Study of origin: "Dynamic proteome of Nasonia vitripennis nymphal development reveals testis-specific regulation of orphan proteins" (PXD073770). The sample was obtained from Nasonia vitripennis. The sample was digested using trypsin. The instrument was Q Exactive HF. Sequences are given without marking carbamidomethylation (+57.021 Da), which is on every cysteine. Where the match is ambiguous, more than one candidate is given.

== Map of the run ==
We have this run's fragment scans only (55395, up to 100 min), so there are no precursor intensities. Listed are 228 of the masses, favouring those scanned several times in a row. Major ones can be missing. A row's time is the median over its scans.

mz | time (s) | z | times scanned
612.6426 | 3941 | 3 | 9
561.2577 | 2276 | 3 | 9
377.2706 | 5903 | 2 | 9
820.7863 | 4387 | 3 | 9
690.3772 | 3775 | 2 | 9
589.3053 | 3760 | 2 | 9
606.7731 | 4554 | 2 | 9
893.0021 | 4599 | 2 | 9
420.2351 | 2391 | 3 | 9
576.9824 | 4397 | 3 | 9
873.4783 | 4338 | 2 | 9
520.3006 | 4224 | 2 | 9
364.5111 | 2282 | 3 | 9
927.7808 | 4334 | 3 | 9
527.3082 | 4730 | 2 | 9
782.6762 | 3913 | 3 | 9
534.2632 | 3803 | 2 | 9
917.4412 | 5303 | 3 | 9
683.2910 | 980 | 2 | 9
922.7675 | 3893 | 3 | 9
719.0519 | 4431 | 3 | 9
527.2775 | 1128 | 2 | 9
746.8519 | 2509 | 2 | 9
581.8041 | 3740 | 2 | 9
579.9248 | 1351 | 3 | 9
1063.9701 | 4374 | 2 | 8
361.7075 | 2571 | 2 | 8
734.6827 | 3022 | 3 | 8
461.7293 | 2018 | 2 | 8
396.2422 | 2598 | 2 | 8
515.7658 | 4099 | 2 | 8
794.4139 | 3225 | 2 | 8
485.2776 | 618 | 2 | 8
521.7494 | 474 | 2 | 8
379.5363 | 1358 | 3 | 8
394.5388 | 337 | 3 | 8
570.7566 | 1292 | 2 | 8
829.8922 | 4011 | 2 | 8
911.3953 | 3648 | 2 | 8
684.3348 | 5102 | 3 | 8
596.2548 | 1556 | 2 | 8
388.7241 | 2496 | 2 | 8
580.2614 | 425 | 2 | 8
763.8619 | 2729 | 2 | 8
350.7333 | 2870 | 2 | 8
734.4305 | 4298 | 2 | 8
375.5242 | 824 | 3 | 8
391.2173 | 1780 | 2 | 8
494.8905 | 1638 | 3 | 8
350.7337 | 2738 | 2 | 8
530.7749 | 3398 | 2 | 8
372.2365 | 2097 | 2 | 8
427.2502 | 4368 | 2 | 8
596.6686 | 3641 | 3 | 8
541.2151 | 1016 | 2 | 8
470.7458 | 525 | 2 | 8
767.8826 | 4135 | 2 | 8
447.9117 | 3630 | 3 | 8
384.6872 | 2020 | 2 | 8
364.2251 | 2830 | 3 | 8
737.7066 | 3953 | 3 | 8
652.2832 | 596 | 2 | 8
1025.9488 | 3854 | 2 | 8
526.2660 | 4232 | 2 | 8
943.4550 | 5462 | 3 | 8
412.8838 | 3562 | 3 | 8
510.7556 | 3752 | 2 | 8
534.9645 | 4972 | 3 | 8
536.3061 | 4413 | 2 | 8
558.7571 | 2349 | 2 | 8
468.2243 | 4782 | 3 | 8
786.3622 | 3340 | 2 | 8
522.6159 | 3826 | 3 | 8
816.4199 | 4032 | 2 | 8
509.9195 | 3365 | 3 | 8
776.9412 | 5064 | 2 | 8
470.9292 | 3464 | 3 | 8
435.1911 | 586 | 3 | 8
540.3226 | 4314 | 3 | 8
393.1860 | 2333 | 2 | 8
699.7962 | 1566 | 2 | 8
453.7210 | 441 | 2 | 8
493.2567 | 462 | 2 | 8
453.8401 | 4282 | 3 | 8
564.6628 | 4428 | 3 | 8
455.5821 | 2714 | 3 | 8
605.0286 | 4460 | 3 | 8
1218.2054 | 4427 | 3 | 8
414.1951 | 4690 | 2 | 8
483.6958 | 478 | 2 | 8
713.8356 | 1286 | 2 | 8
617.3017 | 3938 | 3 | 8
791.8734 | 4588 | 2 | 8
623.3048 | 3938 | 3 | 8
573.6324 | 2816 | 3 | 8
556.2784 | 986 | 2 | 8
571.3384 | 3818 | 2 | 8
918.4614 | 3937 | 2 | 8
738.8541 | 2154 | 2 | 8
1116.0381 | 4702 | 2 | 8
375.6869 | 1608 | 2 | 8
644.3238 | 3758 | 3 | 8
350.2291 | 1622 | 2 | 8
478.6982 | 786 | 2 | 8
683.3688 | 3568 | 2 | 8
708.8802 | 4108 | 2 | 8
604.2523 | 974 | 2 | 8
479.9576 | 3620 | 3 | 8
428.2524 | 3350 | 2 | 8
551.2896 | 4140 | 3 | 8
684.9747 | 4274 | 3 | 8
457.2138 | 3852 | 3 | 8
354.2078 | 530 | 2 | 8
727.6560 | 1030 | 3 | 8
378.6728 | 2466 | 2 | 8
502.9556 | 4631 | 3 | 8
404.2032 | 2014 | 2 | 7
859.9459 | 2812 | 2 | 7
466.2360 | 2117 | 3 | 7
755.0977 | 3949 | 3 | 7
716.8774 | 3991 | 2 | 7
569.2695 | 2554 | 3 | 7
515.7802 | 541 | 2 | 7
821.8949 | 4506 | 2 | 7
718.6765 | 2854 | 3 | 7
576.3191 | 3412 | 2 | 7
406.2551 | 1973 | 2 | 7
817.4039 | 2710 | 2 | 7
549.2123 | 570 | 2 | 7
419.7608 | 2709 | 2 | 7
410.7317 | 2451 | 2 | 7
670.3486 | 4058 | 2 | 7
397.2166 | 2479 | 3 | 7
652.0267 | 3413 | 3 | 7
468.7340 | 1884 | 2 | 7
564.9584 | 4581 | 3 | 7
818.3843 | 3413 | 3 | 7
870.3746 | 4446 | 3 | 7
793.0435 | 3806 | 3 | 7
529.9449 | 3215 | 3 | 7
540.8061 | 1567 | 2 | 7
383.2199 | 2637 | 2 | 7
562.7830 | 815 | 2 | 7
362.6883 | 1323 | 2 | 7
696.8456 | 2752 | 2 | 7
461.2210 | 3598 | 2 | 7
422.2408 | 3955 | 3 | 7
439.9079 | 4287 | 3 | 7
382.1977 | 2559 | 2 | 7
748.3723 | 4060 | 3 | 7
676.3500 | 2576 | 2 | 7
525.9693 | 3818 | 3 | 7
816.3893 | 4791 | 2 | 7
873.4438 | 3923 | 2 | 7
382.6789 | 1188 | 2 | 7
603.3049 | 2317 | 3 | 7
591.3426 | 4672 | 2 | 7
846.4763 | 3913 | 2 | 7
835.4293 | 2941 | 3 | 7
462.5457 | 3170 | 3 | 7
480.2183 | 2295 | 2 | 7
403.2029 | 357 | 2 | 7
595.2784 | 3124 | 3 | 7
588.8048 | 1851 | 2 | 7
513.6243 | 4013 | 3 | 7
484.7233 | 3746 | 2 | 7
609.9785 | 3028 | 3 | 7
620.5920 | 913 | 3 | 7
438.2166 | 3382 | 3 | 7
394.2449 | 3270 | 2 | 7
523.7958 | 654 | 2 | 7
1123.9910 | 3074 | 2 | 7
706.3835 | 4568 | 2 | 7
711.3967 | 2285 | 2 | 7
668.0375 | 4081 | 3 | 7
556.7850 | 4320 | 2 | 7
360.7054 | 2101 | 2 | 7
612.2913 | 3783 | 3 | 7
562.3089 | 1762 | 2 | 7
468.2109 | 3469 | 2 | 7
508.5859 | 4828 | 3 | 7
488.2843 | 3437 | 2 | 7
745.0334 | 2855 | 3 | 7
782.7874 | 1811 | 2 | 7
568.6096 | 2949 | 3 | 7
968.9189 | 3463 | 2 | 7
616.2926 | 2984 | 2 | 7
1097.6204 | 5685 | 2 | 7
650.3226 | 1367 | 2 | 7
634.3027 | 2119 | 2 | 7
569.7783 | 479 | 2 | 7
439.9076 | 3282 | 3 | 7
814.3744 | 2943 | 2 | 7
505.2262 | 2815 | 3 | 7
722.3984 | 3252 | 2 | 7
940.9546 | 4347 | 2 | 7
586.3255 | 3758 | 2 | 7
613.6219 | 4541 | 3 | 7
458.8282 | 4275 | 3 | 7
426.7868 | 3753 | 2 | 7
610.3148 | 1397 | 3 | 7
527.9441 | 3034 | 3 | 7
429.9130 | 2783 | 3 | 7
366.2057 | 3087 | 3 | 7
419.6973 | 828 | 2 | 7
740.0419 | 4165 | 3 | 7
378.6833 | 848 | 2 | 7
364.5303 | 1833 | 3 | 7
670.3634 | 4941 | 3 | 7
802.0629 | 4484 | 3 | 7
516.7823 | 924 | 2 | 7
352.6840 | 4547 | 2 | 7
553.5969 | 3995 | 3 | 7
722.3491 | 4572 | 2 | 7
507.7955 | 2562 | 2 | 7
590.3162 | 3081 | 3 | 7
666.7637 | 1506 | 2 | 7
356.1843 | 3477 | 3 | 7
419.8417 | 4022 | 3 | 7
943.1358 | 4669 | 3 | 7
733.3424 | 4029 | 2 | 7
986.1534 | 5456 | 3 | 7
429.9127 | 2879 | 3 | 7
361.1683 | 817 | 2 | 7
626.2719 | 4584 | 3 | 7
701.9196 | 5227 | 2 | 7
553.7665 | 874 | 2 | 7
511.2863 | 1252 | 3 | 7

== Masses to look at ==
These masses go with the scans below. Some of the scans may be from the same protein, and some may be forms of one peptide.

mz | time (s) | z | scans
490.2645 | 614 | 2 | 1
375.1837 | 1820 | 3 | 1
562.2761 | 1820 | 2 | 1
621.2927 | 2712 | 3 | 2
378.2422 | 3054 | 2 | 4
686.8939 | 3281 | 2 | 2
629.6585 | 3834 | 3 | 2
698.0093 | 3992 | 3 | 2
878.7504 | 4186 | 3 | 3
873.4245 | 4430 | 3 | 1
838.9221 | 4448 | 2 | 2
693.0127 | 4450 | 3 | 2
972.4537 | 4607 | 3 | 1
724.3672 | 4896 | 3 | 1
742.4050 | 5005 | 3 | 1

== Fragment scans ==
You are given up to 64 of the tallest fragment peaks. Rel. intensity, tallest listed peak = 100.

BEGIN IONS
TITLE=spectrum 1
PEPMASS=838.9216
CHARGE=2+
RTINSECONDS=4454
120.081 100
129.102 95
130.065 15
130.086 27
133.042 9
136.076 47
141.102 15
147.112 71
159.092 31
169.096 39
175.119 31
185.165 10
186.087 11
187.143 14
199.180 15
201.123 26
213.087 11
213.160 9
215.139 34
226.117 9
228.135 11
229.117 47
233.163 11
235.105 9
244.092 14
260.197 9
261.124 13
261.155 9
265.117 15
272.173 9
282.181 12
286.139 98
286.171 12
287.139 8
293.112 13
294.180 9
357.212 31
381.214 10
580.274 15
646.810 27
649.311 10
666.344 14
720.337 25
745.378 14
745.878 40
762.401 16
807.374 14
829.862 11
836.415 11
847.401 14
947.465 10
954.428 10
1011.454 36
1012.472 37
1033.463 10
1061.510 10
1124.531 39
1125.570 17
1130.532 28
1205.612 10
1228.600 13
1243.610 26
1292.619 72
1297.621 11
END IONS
Plausible peptides:
* DLGVPAIGFSPM[Oxidation]NNTK, 99%
From: N-acyl-aliphatic-L-amino acid amidohydrolase (A0A7M7R4K2)
Marked peaks: 120.081 [immonium F], 129.102 [y1-H2O], 130.086 [y1-NH3], 141.102 [int(PA-CO)], 147.112 [y1], 169.096 [int(PA)], 201.123 [a2], 229.117 [b2], 235.105 [int(FS)], 282.181 [int(PAI)], 286.139 [b3], 646.810 [y12^2], 720.337 [y6], 807.374 [y7], 954.428 [y8], 1011.454 [y9], 1124.531 [y10], 1292.619 [y12], 1297.621 [b13-H2O]

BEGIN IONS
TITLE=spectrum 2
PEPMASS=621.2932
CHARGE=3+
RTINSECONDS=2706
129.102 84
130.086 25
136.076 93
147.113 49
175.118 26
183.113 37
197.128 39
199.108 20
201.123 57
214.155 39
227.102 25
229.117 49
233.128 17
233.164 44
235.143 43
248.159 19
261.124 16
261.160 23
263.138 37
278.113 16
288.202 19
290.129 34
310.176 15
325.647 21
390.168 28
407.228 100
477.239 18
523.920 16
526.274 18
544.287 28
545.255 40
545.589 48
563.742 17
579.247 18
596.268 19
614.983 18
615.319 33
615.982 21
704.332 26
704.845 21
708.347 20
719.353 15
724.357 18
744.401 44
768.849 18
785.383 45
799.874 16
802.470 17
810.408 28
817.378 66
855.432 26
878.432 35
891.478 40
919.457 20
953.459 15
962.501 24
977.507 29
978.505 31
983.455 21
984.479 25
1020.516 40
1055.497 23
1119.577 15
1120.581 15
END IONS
Plausible peptides:
* LDPETNHAEFEAM[Oxidation]LTK, 99%
From: N-acyl-aliphatic-L-amino acid amidohydrolase (A0A7M7R4K2)
Marked peaks: 129.102 [y1-H2O], 130.086 [y1-NH3], 147.113 [y1], 201.123 [a2], 229.117 [b2], 248.159 [y2], 545.255 [y14^3], 545.589 [y14^3+i], 579.247 [int(PETNH)], 704.332 [y12^2], 708.347 [y6], 768.849 [y13^2], 785.383 [y14-CH4SO^2], 817.378 [y14^2], 855.432 [y7], 984.479 [y8], 1055.497 [y9]
Likely interfering peptide: QLNEEKVEFSIHPYK, 3+, precursor 620.99. Ions: 310.176 [y2], 407.228 [y3], 544.287 [y4], 744.401 [y6], 1020.516 [y8], 1119.577 [y9]

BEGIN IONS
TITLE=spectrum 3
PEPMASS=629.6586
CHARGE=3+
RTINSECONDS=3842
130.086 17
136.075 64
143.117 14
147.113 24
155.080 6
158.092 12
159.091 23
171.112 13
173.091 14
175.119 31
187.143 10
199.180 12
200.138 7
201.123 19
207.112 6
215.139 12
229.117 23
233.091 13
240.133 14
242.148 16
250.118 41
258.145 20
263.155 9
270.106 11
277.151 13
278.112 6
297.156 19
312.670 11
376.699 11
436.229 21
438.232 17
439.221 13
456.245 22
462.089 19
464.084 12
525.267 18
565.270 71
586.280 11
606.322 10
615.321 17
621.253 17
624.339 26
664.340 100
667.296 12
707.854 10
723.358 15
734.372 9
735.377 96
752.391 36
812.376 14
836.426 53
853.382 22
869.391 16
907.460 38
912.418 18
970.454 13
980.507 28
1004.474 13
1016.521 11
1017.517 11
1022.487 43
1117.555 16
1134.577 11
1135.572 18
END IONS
Plausible peptides:
* [Acetyl]-SKPTPAQLDATAVENFR, 99%
From: N-acyl-aliphatic-L-amino acid amidohydrolase (A0A7M7R4K2)
Marked peaks: 143.117 [int(AV-CO)], 155.080 [int(AT-H2O)], 158.092 [y1-NH3], 171.112 [int(AV)], 173.091 [int(AT)], 175.119 [y1], 201.123 [int(LD-CO)], 229.117 [int(LD)], 240.133 [b2-H2O], 242.148 [int(QL)], 258.145 [b2], 277.151 [b5^2], 297.156 [int(PAQ)], 312.670 [b6^2], 376.699 [b7^2], 436.229 [y3], 438.232 [b4-H2O], 439.221 [b4-NH3], 456.245 [b4], 525.267 [int(PAQLD)], 565.270 [y4], 606.322 [b6-H2O], 624.339 [b6], 664.340 [y5], 707.854 [y13-NH3^2], 735.377 [y6], 752.391 [b7], 836.426 [y7], 907.460 [y8], 980.507 [b9], 1004.474 [y9-H2O], 1022.487 [y9], 1117.555 [y10-H2O], 1134.577 [b11-H2O], 1135.572 [y10]

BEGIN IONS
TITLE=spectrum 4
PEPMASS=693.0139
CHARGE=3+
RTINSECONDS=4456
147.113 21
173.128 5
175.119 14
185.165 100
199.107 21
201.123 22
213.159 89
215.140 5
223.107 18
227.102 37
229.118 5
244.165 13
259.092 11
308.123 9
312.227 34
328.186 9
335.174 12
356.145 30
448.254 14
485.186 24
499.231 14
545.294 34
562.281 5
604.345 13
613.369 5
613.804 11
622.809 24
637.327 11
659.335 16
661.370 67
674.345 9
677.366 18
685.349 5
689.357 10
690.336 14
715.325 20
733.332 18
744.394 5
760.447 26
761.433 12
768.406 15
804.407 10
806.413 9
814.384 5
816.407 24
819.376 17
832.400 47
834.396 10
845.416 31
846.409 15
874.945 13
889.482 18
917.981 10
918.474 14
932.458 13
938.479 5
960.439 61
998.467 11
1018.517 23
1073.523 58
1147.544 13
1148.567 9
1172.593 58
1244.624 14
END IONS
Plausible peptides:
* TM[Oxidation]HISFVPEEEVGGVLGMK via the M+1 peak, 98%
From: N-acyl-aliphatic-L-amino acid amidohydrolase (A0A7M7R4K2)
Marked peaks: 147.113 [y1], 335.174 [y3], 356.145 [int(PEE)], 448.254 [y4], 485.186 [int(PEEE)], 499.231 [b4], 604.345 [y6], 613.804 [y12-H2O^2], 622.809 [y12^2], 661.370 [y7], 715.325 [b6-H2O], 733.332 [b6], 760.447 [y8], 768.406 [b7-CH4SO], 804.407 [a7], 814.384 [b7-H2O], 832.400 [b7], 889.482 [y9], 1018.517 [y10], 1147.544 [y11], 1244.624 [y12]

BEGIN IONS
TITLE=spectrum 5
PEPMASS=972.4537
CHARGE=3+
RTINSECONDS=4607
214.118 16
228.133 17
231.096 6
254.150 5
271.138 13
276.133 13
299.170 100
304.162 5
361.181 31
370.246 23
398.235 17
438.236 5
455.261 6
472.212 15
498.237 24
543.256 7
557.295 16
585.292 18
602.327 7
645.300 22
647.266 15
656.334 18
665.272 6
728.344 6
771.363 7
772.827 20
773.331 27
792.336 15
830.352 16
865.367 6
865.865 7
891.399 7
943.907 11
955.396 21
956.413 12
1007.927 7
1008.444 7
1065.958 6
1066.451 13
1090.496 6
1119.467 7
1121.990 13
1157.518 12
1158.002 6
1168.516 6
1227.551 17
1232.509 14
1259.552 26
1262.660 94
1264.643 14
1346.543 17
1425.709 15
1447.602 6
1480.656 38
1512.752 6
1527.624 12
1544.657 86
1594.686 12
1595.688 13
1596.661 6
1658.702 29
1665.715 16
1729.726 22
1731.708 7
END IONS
Plausible peptides:
* ALNVGFALDEGVANPTNNYYM[Oxidation]FHGER, 99%
From: N-acyl-aliphatic-L-amino acid amidohydrolase (A0A7M7R4K2)
Marked peaks: 214.118 [int(NV)], 228.133 [int(LN)], 271.138 [int(NVG)], 276.133 [int(GFA)], 299.170 [b3], 304.162 [y2], 361.181 [y3], 398.235 [b4], 438.236 [b5-NH3], 455.261 [b5], 498.237 [y4], 585.292 [b6-NH3], 602.327 [b6], 645.300 [y5], 656.334 [b7-NH3], 665.272 [y10-NH3^2], 728.344 [y6-CH4SO], 772.827 [y12^2], 773.331 [y12^2+i], 792.336 [y6], 865.367 [y14^2], 865.865 [y14^2+i], 955.396 [y7], 1007.927 [y17^2], 1121.990 [y19^2], 1157.518 [y20^2], 1168.516 [y9-CH4SO], 1227.551 [y22-CH4SO^2], 1232.509 [y9], 1259.552 [y22^2], 1346.543 [y10], 1447.602 [y11], 1480.656 [y12-CH4SO], 1527.624 [y12-NH3], 1544.657 [y12], 1594.686 [y13-CH4SO], 1595.688 [y13-CH4SO+i], 1658.702 [y13], 1729.726 [y14]

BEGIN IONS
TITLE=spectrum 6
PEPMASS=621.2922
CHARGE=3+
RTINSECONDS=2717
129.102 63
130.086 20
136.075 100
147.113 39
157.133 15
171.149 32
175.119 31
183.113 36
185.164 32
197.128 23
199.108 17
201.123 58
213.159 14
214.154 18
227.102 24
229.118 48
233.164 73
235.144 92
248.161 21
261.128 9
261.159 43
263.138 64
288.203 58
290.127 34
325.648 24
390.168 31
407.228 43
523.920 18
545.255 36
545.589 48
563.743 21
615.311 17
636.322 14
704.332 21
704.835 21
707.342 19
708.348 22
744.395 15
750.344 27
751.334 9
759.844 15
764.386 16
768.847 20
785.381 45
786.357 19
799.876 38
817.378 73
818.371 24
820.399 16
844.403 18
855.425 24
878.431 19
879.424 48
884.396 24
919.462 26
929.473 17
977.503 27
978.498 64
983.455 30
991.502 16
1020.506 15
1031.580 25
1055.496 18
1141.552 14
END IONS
Same precursor as scan 2 and at about the same time. Shared peaks include scan 2's y2, y6, y7, y9, y12^2, y13^2, y14^2 and y14^3.
Plausible peptides:
* LDPETNHAEFEAM[Oxidation]LTK, 99%
From: N-acyl-aliphatic-L-amino acid amidohydrolase (A0A7M7R4K2)
Marked peaks: 129.102 [y1-H2O], 130.086 [y1-NH3], 147.113 [y1], 201.123 [a2], 229.118 [b2], 248.161 [y2], 545.255 [y14^3], 545.589 [y14^3+i], 704.332 [y12^2], 704.835 [y12^2+i], 708.348 [y6], 759.844 [y13-H2O^2], 768.847 [y13^2], 785.381 [y14-CH4SO^2], 817.378 [y14^2], 855.425 [y7], 991.502 [y9-CH4SO], 1055.496 [y9]

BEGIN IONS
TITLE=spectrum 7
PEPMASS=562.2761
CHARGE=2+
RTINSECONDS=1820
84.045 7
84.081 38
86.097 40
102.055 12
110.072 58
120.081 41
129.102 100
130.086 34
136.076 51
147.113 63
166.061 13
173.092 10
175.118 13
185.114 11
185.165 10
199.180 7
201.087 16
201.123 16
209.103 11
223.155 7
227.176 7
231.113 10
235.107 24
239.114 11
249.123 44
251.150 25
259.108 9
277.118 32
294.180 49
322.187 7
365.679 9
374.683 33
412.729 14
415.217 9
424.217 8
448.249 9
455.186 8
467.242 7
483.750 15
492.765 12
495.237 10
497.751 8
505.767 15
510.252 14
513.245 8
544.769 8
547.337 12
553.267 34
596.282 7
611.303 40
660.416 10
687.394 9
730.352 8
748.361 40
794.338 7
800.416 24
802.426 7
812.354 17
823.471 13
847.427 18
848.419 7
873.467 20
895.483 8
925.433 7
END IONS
Plausible peptides:
* EFVHTSEFK, 99%
From: N-acyl-aliphatic-L-amino acid amidohydrolase (A0A7M7R4K2)
Marked peaks: 84.045 [immonium E-H2O], 84.081 [immonium K-NH3], 102.055 [a1], 110.072 [immonium H], 120.081 [immonium F], 129.102 [y1-H2O], 130.086 [y1-NH3], 147.113 [y1], 239.114 [int(HT)], 249.123 [a2], 259.108 [b2-H2O], 277.118 [b2], 294.180 [y2], 365.679 [y6-H2O^2], 374.683 [y6^2], 415.217 [y7-H2O^2], 424.217 [y7^2], 455.186 [int(HTSE)], 495.237 [b4-H2O], 497.751 [y8^2], 510.252 [y4], 513.245 [b4], 553.267 [prec-H2O^2], 596.282 [b5-H2O], 611.303 [y5], 730.352 [y6-H2O], 748.361 [y6], 812.354 [b7-H2O], 847.427 [y7]

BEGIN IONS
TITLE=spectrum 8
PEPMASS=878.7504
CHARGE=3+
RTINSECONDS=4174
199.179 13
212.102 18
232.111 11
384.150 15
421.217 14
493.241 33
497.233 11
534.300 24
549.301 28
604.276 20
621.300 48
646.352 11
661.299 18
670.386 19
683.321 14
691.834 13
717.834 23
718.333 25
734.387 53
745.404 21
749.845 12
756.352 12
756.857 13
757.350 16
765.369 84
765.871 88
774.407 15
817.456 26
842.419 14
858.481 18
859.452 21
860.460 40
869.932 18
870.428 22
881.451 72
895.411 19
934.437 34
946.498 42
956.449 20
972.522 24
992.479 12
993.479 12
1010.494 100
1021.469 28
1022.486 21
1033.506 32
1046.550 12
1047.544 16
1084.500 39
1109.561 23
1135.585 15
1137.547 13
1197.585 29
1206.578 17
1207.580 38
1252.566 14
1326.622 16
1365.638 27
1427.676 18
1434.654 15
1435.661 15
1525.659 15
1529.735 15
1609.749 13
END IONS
Plausible peptides:
* IPSVHPNINYDDCVEFLQM[Oxidation]QAK, 99%
From: N-acyl-aliphatic-L-amino acid amidohydrolase (A0A7M7R4K2)
Marked peaks: 421.217 [int(PSVH)], 493.241 [y4], 497.233 [y8-NH3^2], 534.300 [b5], 604.276 [y5-NH3], 621.300 [y5], 670.386 [y6-CH4SO], 683.321 [b12^2], 734.387 [y6], 745.404 [b7], 817.456 [y7-CH4SO], 858.481 [b8], 881.451 [y7], 946.498 [y8-CH4SO], 972.522 [b9], 992.479 [y8-H2O], 993.479 [y8-H2O+i], 1010.494 [y8], 1109.561 [y9], 1135.585 [b10], 1252.566 [y10-NH3], 1365.638 [b12], 1525.659 [b13]
Likely interfering peptide: LLPNGDIVCGASDGLVR, 2+, precursor 878.46. Ions: 646.352 [y6], 774.407 [y8], 934.437 [y9], 1033.506 [y10], 1197.585 [b12], 1529.735 [y15]

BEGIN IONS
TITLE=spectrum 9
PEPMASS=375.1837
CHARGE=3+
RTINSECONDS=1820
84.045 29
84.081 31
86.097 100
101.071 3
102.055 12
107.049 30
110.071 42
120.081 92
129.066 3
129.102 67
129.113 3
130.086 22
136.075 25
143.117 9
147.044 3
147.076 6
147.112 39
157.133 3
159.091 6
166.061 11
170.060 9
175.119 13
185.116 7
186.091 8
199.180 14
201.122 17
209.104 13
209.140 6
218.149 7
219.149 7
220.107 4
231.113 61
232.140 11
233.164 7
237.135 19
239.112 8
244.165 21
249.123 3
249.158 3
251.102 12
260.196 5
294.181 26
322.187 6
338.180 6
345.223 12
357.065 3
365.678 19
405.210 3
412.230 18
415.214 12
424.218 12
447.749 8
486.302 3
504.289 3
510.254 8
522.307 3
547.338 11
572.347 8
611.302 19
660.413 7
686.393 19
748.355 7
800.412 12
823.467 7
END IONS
Same neutral mass as scan 7, at another charge and at about the same time. The peaks in common include scan 7's y1, y2, y4, y5, y6 and y7^2.
Plausible peptides:
* EFVHTSEFK, 90%
From: N-acyl-aliphatic-L-amino acid amidohydrolase (A0A7M7R4K2)
Marked peaks: 84.045 [immonium E-H2O], 84.081 [immonium K-NH3], 102.055 [a1], 110.071 [immonium H], 120.081 [immonium F], 129.102 [y1-H2O], 130.086 [y1-NH3], 147.112 [y1], 249.123 [a2], 294.181 [y2], 338.180 [int(VHT)], 365.678 [y6-H2O^2], 405.210 [y3-H2O], 415.214 [y7-H2O^2], 424.218 [y7^2], 510.254 [y4], 611.302 [y5], 748.355 [y6]

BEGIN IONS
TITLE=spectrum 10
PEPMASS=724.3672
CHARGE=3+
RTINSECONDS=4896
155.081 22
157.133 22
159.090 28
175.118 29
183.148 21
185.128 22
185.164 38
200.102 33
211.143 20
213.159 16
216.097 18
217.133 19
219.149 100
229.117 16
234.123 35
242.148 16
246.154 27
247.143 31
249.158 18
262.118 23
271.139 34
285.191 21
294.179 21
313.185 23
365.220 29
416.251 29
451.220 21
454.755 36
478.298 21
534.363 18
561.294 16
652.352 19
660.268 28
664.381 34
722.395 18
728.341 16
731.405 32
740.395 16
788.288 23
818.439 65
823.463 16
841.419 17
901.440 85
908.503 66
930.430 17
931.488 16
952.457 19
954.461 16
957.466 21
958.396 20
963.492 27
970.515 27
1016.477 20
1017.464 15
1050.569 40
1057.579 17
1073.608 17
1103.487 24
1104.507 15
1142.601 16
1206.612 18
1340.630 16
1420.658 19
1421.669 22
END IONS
Plausible peptides:
* FVENTKLDDSNPFWIAFK, 90%
From: N-acyl-aliphatic-L-amino acid amidohydrolase (A0A7M7R4K2)
Marked peaks: 159.090 [immonium W], 219.149 [a2], 247.143 [b2], 294.179 [y2], 365.220 [y3], 454.755 [y7^2], 478.298 [y4], 664.381 [y5], 841.419 [y14^2], 908.503 [y7], 954.461 [y16-NH3^2], 1206.612 [y10-H2O]
Likely interfering peptide: M[Oxidation]SSFGDFVALSDPCDLPTAK, 3+, precursor 725.33. Ions: 416.251 [y4], 788.288 [b7], 901.440 [y8], 958.396 [b9], 1016.477 [y9]

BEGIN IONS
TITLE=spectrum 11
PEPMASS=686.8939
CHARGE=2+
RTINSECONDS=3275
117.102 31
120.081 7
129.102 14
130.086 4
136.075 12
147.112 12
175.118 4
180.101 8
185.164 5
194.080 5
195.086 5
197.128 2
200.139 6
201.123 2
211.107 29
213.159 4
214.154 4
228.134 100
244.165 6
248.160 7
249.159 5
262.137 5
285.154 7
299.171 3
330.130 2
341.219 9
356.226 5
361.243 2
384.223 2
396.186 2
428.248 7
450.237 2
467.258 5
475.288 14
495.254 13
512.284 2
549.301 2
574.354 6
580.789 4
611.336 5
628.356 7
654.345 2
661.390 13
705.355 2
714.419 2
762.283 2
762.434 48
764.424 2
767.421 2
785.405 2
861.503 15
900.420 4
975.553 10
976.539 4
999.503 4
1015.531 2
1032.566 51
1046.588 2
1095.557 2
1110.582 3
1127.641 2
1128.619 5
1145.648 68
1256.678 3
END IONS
Plausible peptides:
* VQLGNVTSVNLTK, 99%
From: N-acyl-aliphatic-L-amino acid amidohydrolase (A0A7M7R4K2)
Marked peaks: 129.102 [y1-H2O], 130.086 [y1-NH3], 147.112 [y1], 200.139 [a2], 201.123 [int(VT)], 211.107 [b2-NH3], 228.134 [b2], 248.160 [y2], 285.154 [int(LGN)], 299.171 [int(QLG)], 341.219 [b3], 361.243 [y3], 384.223 [int(LGNV)], 428.248 [int(VNLT)], 475.288 [y4], 495.254 [b5-NH3], 512.284 [b5], 574.354 [y5], 628.356 [y12-H2O^2], 661.390 [y6], 762.434 [y7], 861.503 [y8], 975.553 [y9], 1015.531 [y10-NH3], 1032.566 [y10], 1127.641 [y11-H2O], 1128.619 [y11-NH3], 1145.648 [y11], 1256.678 [y12-NH3]

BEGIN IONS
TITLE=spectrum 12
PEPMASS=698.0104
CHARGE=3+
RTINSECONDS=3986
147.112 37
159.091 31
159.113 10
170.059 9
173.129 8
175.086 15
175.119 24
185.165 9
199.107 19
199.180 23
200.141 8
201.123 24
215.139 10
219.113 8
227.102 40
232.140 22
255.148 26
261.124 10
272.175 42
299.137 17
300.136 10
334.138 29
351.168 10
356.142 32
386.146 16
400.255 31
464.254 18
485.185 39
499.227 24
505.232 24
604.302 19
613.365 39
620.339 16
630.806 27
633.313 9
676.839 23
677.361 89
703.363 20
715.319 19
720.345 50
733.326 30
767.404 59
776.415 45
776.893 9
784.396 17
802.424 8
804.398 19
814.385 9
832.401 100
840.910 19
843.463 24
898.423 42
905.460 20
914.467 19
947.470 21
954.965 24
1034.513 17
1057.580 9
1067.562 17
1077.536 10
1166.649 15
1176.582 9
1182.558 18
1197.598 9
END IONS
Plausible peptides:
* TM[Oxidation]HISFVPEEEVGGVLGM[Oxidation]K, 99%
From: N-acyl-aliphatic-L-amino acid amidohydrolase (A0A7M7R4K2)
Marked peaks: 147.112 [y1], 334.138 [y3-NH3], 351.168 [y3], 356.142 [int(PEE)], 386.146 [b3], 400.255 [y4-CH4SO], 464.254 [y4], 485.185 [int(PEEE)], 499.227 [b4], 613.365 [y7-CH4SO], 620.339 [y6], 630.806 [y12^2], 677.361 [y7], 715.319 [b6-H2O], 733.326 [b6], 804.398 [a7], 814.385 [b7-H2O], 832.401 [b7], 905.460 [y9], 1034.513 [y10]

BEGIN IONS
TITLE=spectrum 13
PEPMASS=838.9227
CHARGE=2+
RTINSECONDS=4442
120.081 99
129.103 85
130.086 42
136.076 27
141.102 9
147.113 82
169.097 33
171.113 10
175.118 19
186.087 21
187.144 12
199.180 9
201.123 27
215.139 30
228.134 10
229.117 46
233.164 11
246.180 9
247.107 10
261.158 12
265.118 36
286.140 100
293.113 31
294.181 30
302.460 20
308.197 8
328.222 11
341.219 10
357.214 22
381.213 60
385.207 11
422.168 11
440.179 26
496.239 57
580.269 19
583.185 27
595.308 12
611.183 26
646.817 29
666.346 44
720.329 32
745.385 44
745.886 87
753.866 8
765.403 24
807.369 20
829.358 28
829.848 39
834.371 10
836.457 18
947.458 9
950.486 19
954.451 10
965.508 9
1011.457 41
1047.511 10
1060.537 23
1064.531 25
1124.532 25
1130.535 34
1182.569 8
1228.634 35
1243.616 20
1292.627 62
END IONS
Same precursor as scan 1 and at about the same time. Shared peaks include scan 1's b3, y1, y6, y7, y9, y10, y12 and y12^2.
Plausible peptides:
* DLGVPAIGFSPM[Oxidation]NNTK, 99%
From: N-acyl-aliphatic-L-amino acid amidohydrolase (A0A7M7R4K2)
Marked peaks: 120.081 [immonium F], 129.103 [y1-H2O], 130.086 [y1-NH3], 147.113 [y1], 201.123 [a2], 229.117 [b2], 286.140 [b3], 357.214 [a4], 385.207 [b4], 646.817 [y12^2], 720.329 [y6], 807.369 [y7], 947.458 [y9-CH4SO], 1011.457 [y9], 1060.537 [y10-CH4SO], 1124.532 [y10], 1228.634 [y12-CH4SO], 1292.627 [y12]

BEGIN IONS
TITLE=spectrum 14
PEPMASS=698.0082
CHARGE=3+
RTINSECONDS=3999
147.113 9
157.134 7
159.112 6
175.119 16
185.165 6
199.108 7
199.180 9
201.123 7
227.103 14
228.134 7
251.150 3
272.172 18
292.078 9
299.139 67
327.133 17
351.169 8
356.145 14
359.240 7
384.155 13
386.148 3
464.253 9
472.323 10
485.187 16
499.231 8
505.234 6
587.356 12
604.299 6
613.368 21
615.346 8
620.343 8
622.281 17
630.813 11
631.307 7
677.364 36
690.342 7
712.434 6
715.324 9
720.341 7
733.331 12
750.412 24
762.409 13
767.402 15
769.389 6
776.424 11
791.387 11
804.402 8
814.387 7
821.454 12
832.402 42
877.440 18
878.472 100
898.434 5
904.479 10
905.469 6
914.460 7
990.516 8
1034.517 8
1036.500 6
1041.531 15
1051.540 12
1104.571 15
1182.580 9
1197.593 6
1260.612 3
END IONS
Same precursor as scan 12 and at about the same time. The peaks in common include that scan's y1, y3, y4, y6, y7, y9, y10 and y12^2.
Plausible peptides:
* TM[Oxidation]HISFVPEEEVGGVLGM[Oxidation]K, 99%
From: N-acyl-aliphatic-L-amino acid amidohydrolase (A0A7M7R4K2)
Marked peaks: 147.113 [y1], 351.169 [y3], 356.145 [int(PEE)], 386.148 [b3], 464.253 [y4], 485.187 [int(PEEE)], 499.231 [b4], 613.368 [y7-CH4SO], 620.343 [y6], 630.813 [y12^2], 677.364 [y7], 712.434 [y8-CH4SO], 715.324 [b6-H2O], 733.331 [b6], 776.424 [y8], 804.402 [a7], 814.387 [b7-H2O], 832.402 [b7], 905.469 [y9], 1034.517 [y10], 1260.612 [y12]

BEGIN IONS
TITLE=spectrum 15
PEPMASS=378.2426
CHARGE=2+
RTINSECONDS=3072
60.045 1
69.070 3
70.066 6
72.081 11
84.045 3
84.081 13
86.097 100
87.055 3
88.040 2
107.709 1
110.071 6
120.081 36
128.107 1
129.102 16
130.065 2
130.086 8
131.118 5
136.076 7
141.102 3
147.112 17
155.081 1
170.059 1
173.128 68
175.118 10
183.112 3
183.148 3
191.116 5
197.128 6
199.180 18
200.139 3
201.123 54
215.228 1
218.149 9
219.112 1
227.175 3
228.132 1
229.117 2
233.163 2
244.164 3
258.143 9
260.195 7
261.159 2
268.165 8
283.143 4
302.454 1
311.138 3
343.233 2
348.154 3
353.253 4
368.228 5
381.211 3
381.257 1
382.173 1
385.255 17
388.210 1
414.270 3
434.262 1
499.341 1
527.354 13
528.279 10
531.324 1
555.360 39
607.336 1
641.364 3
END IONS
Plausible peptides:
* SLGLPIR, 65%
* SLGLPLR, 5%
* anything else, 30%
From: N-acyl-aliphatic-L-amino acid amidohydrolase (A0A7M7R4K2), if the peptide is right
Marked peaks for the leading candidate: 60.045 [a1], 70.066 [immonium P], 86.097 [immonium L/I], 173.128 [a2], 175.118 [y1], 183.112 [b2-H2O], 201.123 [b2], 258.143 [b3], 268.165 [int(GLP)], 368.228 [y3-NH3], 385.255 [y3], 555.360 [y5]

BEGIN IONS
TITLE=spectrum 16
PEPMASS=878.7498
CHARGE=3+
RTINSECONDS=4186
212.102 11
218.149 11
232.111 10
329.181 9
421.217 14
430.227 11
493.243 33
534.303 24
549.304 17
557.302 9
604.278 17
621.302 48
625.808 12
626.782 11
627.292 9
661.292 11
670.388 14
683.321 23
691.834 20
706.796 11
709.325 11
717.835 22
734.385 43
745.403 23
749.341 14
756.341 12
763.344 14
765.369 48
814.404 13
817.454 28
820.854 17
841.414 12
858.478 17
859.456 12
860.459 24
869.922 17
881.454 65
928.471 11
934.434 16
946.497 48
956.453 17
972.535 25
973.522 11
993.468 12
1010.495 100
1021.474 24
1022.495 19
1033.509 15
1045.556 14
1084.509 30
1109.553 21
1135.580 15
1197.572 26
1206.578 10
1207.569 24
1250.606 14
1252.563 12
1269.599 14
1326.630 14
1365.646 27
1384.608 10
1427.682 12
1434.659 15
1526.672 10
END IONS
The same precursor as scan 8 and at about the same time. The peaks in common include that scan's b12, b12^2, y4, y5, y6, y7, y8 and y9.
Plausible peptides:
* IPSVHPNINYDDCVEFLQM[Oxidation]QAK, 99%
From: N-acyl-aliphatic-L-amino acid amidohydrolase (A0A7M7R4K2)
Marked peaks: 212.102 [int(PN)], 218.149 [y2], 329.181 [y3-NH3], 421.217 [int(PSVH)], 493.243 [y4], 534.303 [b5], 557.302 [y5-CH4SO], 604.278 [y5-NH3], 621.302 [y5], 625.808 [b11^2], 626.782 [y10-NH3^2], 670.388 [y6-CH4SO], 683.321 [b12^2], 734.385 [y6], 745.403 [b7], 763.344 [b13^2], 817.454 [y7-CH4SO], 858.478 [b8], 881.454 [y7], 946.497 [y8-CH4SO], 972.535 [b9], 993.468 [y8-NH3], 1010.495 [y8], 1109.553 [y9], 1135.580 [b10], 1250.606 [b11], 1252.563 [y10-NH3], 1269.599 [y10], 1365.646 [b12], 1384.608 [y11]

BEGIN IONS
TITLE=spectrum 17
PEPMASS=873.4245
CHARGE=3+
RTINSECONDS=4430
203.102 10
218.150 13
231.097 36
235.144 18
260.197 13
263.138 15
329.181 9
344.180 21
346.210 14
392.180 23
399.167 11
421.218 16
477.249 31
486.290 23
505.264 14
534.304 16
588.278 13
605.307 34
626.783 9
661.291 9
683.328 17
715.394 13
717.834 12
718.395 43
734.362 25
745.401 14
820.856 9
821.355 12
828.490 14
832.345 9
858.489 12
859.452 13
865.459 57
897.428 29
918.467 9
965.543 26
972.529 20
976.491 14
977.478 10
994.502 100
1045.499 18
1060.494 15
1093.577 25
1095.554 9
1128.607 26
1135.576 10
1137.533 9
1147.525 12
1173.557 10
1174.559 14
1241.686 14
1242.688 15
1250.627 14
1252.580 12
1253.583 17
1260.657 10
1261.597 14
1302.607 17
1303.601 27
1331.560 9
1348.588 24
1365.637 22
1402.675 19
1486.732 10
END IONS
Against scan 16, the neutral mass is about 15.98 Da lighter. The peaks in common include scan 16's b7, b8, b9, b10, b11, b12, b12^2 and y2. Moved by the same mass: that scan's y6 to 718.395, y7 to 865.459, y8 to 994.502, y9 to 1093.577.
Plausible peptides:
* IPSVHPNINYDDCVEFLQMQAK, 90%
From: N-acyl-aliphatic-L-amino acid amidohydrolase (A0A7M7R4K2)
Marked peaks: 218.150 [y2], 329.181 [y3-NH3], 346.210 [y3], 421.218 [int(PSVH)], 477.249 [y4], 534.304 [b5], 588.278 [y5-NH3], 605.307 [y5], 683.328 [b12^2], 718.395 [y6], 745.401 [b7], 858.489 [b8], 865.459 [y7], 972.529 [b9], 976.491 [y8-H2O], 977.478 [y8-NH3], 994.502 [y8], 1093.577 [y9], 1135.576 [b10], 1250.627 [b11], 1253.583 [y10], 1365.637 [b12]
Likely interfering peptide: VYEILYHLTQPEIK, 2+, precursor 873.48. Ions: 260.197 [y2], 263.138 [b2], 392.180 [b3], 486.290 [y4], 505.264 [b4], 715.394 [y6], 918.467 [b7], 965.543 [y8], 1128.607 [y9], 1241.686 [y10], 1260.657 [b10]

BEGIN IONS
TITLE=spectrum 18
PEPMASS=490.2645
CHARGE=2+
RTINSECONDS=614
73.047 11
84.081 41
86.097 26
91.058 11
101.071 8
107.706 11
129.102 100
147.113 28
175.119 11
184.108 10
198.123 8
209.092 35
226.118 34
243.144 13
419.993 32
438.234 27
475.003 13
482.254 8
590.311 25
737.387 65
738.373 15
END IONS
Plausible peptides:
* NKFVENTK, 90%
From: N-acyl-aliphatic-L-amino acid amidohydrolase (A0A7M7R4K2)
Marked peaks: 84.081 [immonium K-NH3], 129.102 [y1-H2O], 147.113 [y1], 226.118 [b2-NH3], 243.144 [b2], 590.311 [y5], 737.387 [y6]

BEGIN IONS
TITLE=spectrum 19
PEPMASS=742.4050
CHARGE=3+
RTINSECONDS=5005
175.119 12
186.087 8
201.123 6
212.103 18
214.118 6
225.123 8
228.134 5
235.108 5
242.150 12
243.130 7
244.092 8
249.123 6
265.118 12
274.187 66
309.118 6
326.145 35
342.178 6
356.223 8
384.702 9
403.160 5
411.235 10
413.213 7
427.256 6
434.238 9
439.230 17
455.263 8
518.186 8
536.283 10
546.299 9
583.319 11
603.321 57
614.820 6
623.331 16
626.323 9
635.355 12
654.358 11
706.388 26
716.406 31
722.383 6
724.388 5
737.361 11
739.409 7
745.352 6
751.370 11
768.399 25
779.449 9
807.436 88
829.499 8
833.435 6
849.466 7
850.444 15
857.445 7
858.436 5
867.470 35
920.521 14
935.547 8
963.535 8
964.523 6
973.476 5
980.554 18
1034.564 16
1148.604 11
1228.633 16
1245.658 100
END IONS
Plausible peptides:
* IQGGVQANVIPNNITAVFDVR, 99%
From: N-acyl-aliphatic-L-amino acid amidohydrolase (A0A7M7R4K2)
Marked peaks: 175.119 [y1], 186.087 [int(QG)], 212.103 [int(PN)], 214.118 [int(NV)], 225.123 [b2-NH3], 228.134 [int(VQ)], 242.150 [b2], 274.187 [y2], 326.145 [int(PNN)], 342.178 [int(NNI)], 413.213 [int(VQAN)], 439.230 [int(IPNN)], 455.263 [b5], 536.283 [y4], 583.319 [b6], 614.820 [y11-NH3^2], 623.331 [y11^2], 635.355 [y5], 654.358 [b7], 706.388 [y6], 751.370 [b8-NH3], 768.399 [b8], 807.436 [y7], 849.466 [b9-H2O], 850.444 [b9-NH3], 867.470 [b9], 920.521 [y8], 963.535 [b10-NH3], 980.554 [b10], 1034.564 [y9], 1148.604 [y10], 1228.633 [y11-NH3], 1245.658 [y11]

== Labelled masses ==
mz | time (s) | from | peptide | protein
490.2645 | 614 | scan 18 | NKFVENTK | N-acyl-aliphatic-L-amino acid amidohydrolase (A0A7M7R4K2)
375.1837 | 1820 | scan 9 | EFVHTSEFK | N-acyl-aliphatic-L-amino acid amidohydrolase (A0A7M7R4K2)
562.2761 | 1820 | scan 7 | EFVHTSEFK | N-acyl-aliphatic-L-amino acid amidohydrolase (A0A7M7R4K2)
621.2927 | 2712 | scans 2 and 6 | LDPETNHAEFEAM[Oxidation]LTK | N-acyl-aliphatic-L-amino acid amidohydrolase (A0A7M7R4K2)
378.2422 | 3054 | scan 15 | SLGLPIR (uncertain) | N-acyl-aliphatic-L-amino acid amidohydrolase (A0A7M7R4K2), if the peptide is right
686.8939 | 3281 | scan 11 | VQLGNVTSVNLTK | N-acyl-aliphatic-L-amino acid amidohydrolase (A0A7M7R4K2)
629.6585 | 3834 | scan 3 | [Acetyl]-SKPTPAQLDATAVENFR | N-acyl-aliphatic-L-amino acid amidohydrolase (A0A7M7R4K2)
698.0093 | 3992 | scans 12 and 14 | TM[Oxidation]HISFVPEEEVGGVLGM[Oxidation]K | N-acyl-aliphatic-L-amino acid amidohydrolase (A0A7M7R4K2)
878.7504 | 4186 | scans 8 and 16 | IPSVHPNINYDDCVEFLQM[Oxidation]QAK | N-acyl-aliphatic-L-amino acid amidohydrolase (A0A7M7R4K2)
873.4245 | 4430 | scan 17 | IPSVHPNINYDDCVEFLQMQAK | N-acyl-aliphatic-L-amino acid amidohydrolase (A0A7M7R4K2)
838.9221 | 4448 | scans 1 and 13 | DLGVPAIGFSPM[Oxidation]NNTK | N-acyl-aliphatic-L-amino acid amidohydrolase (A0A7M7R4K2)
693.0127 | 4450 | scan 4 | TM[Oxidation]HISFVPEEEVGGVLGMK via the M+1 peak | N-acyl-aliphatic-L-amino acid amidohydrolase (A0A7M7R4K2)
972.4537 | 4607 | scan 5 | ALNVGFALDEGVANPTNNYYM[Oxidation]FHGER | N-acyl-aliphatic-L-amino acid amidohydrolase (A0A7M7R4K2)
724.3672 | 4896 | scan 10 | FVENTKLDDSNPFWIAFK | N-acyl-aliphatic-L-amino acid amidohydrolase (A0A7M7R4K2)
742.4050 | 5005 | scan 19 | IQGGVQANVIPNNITAVFDVR | N-acyl-aliphatic-L-amino acid amidohydrolase (A0A7M7R4K2)

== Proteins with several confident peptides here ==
- Scans 1, 2, 3, 4, 5, 6, 7, 8, 9, 10, 11, 12, 13, 14, 16, 17, 18 and 19: 11 peptides of N-acyl-aliphatic-L-amino acid amidohydrolase (A0A7M7R4K2). These scans cover residues 2-18, 23-44, 139-192, 243-292, 309-328 and 354-369 of its 401 residues. Scan 15 may belong here too.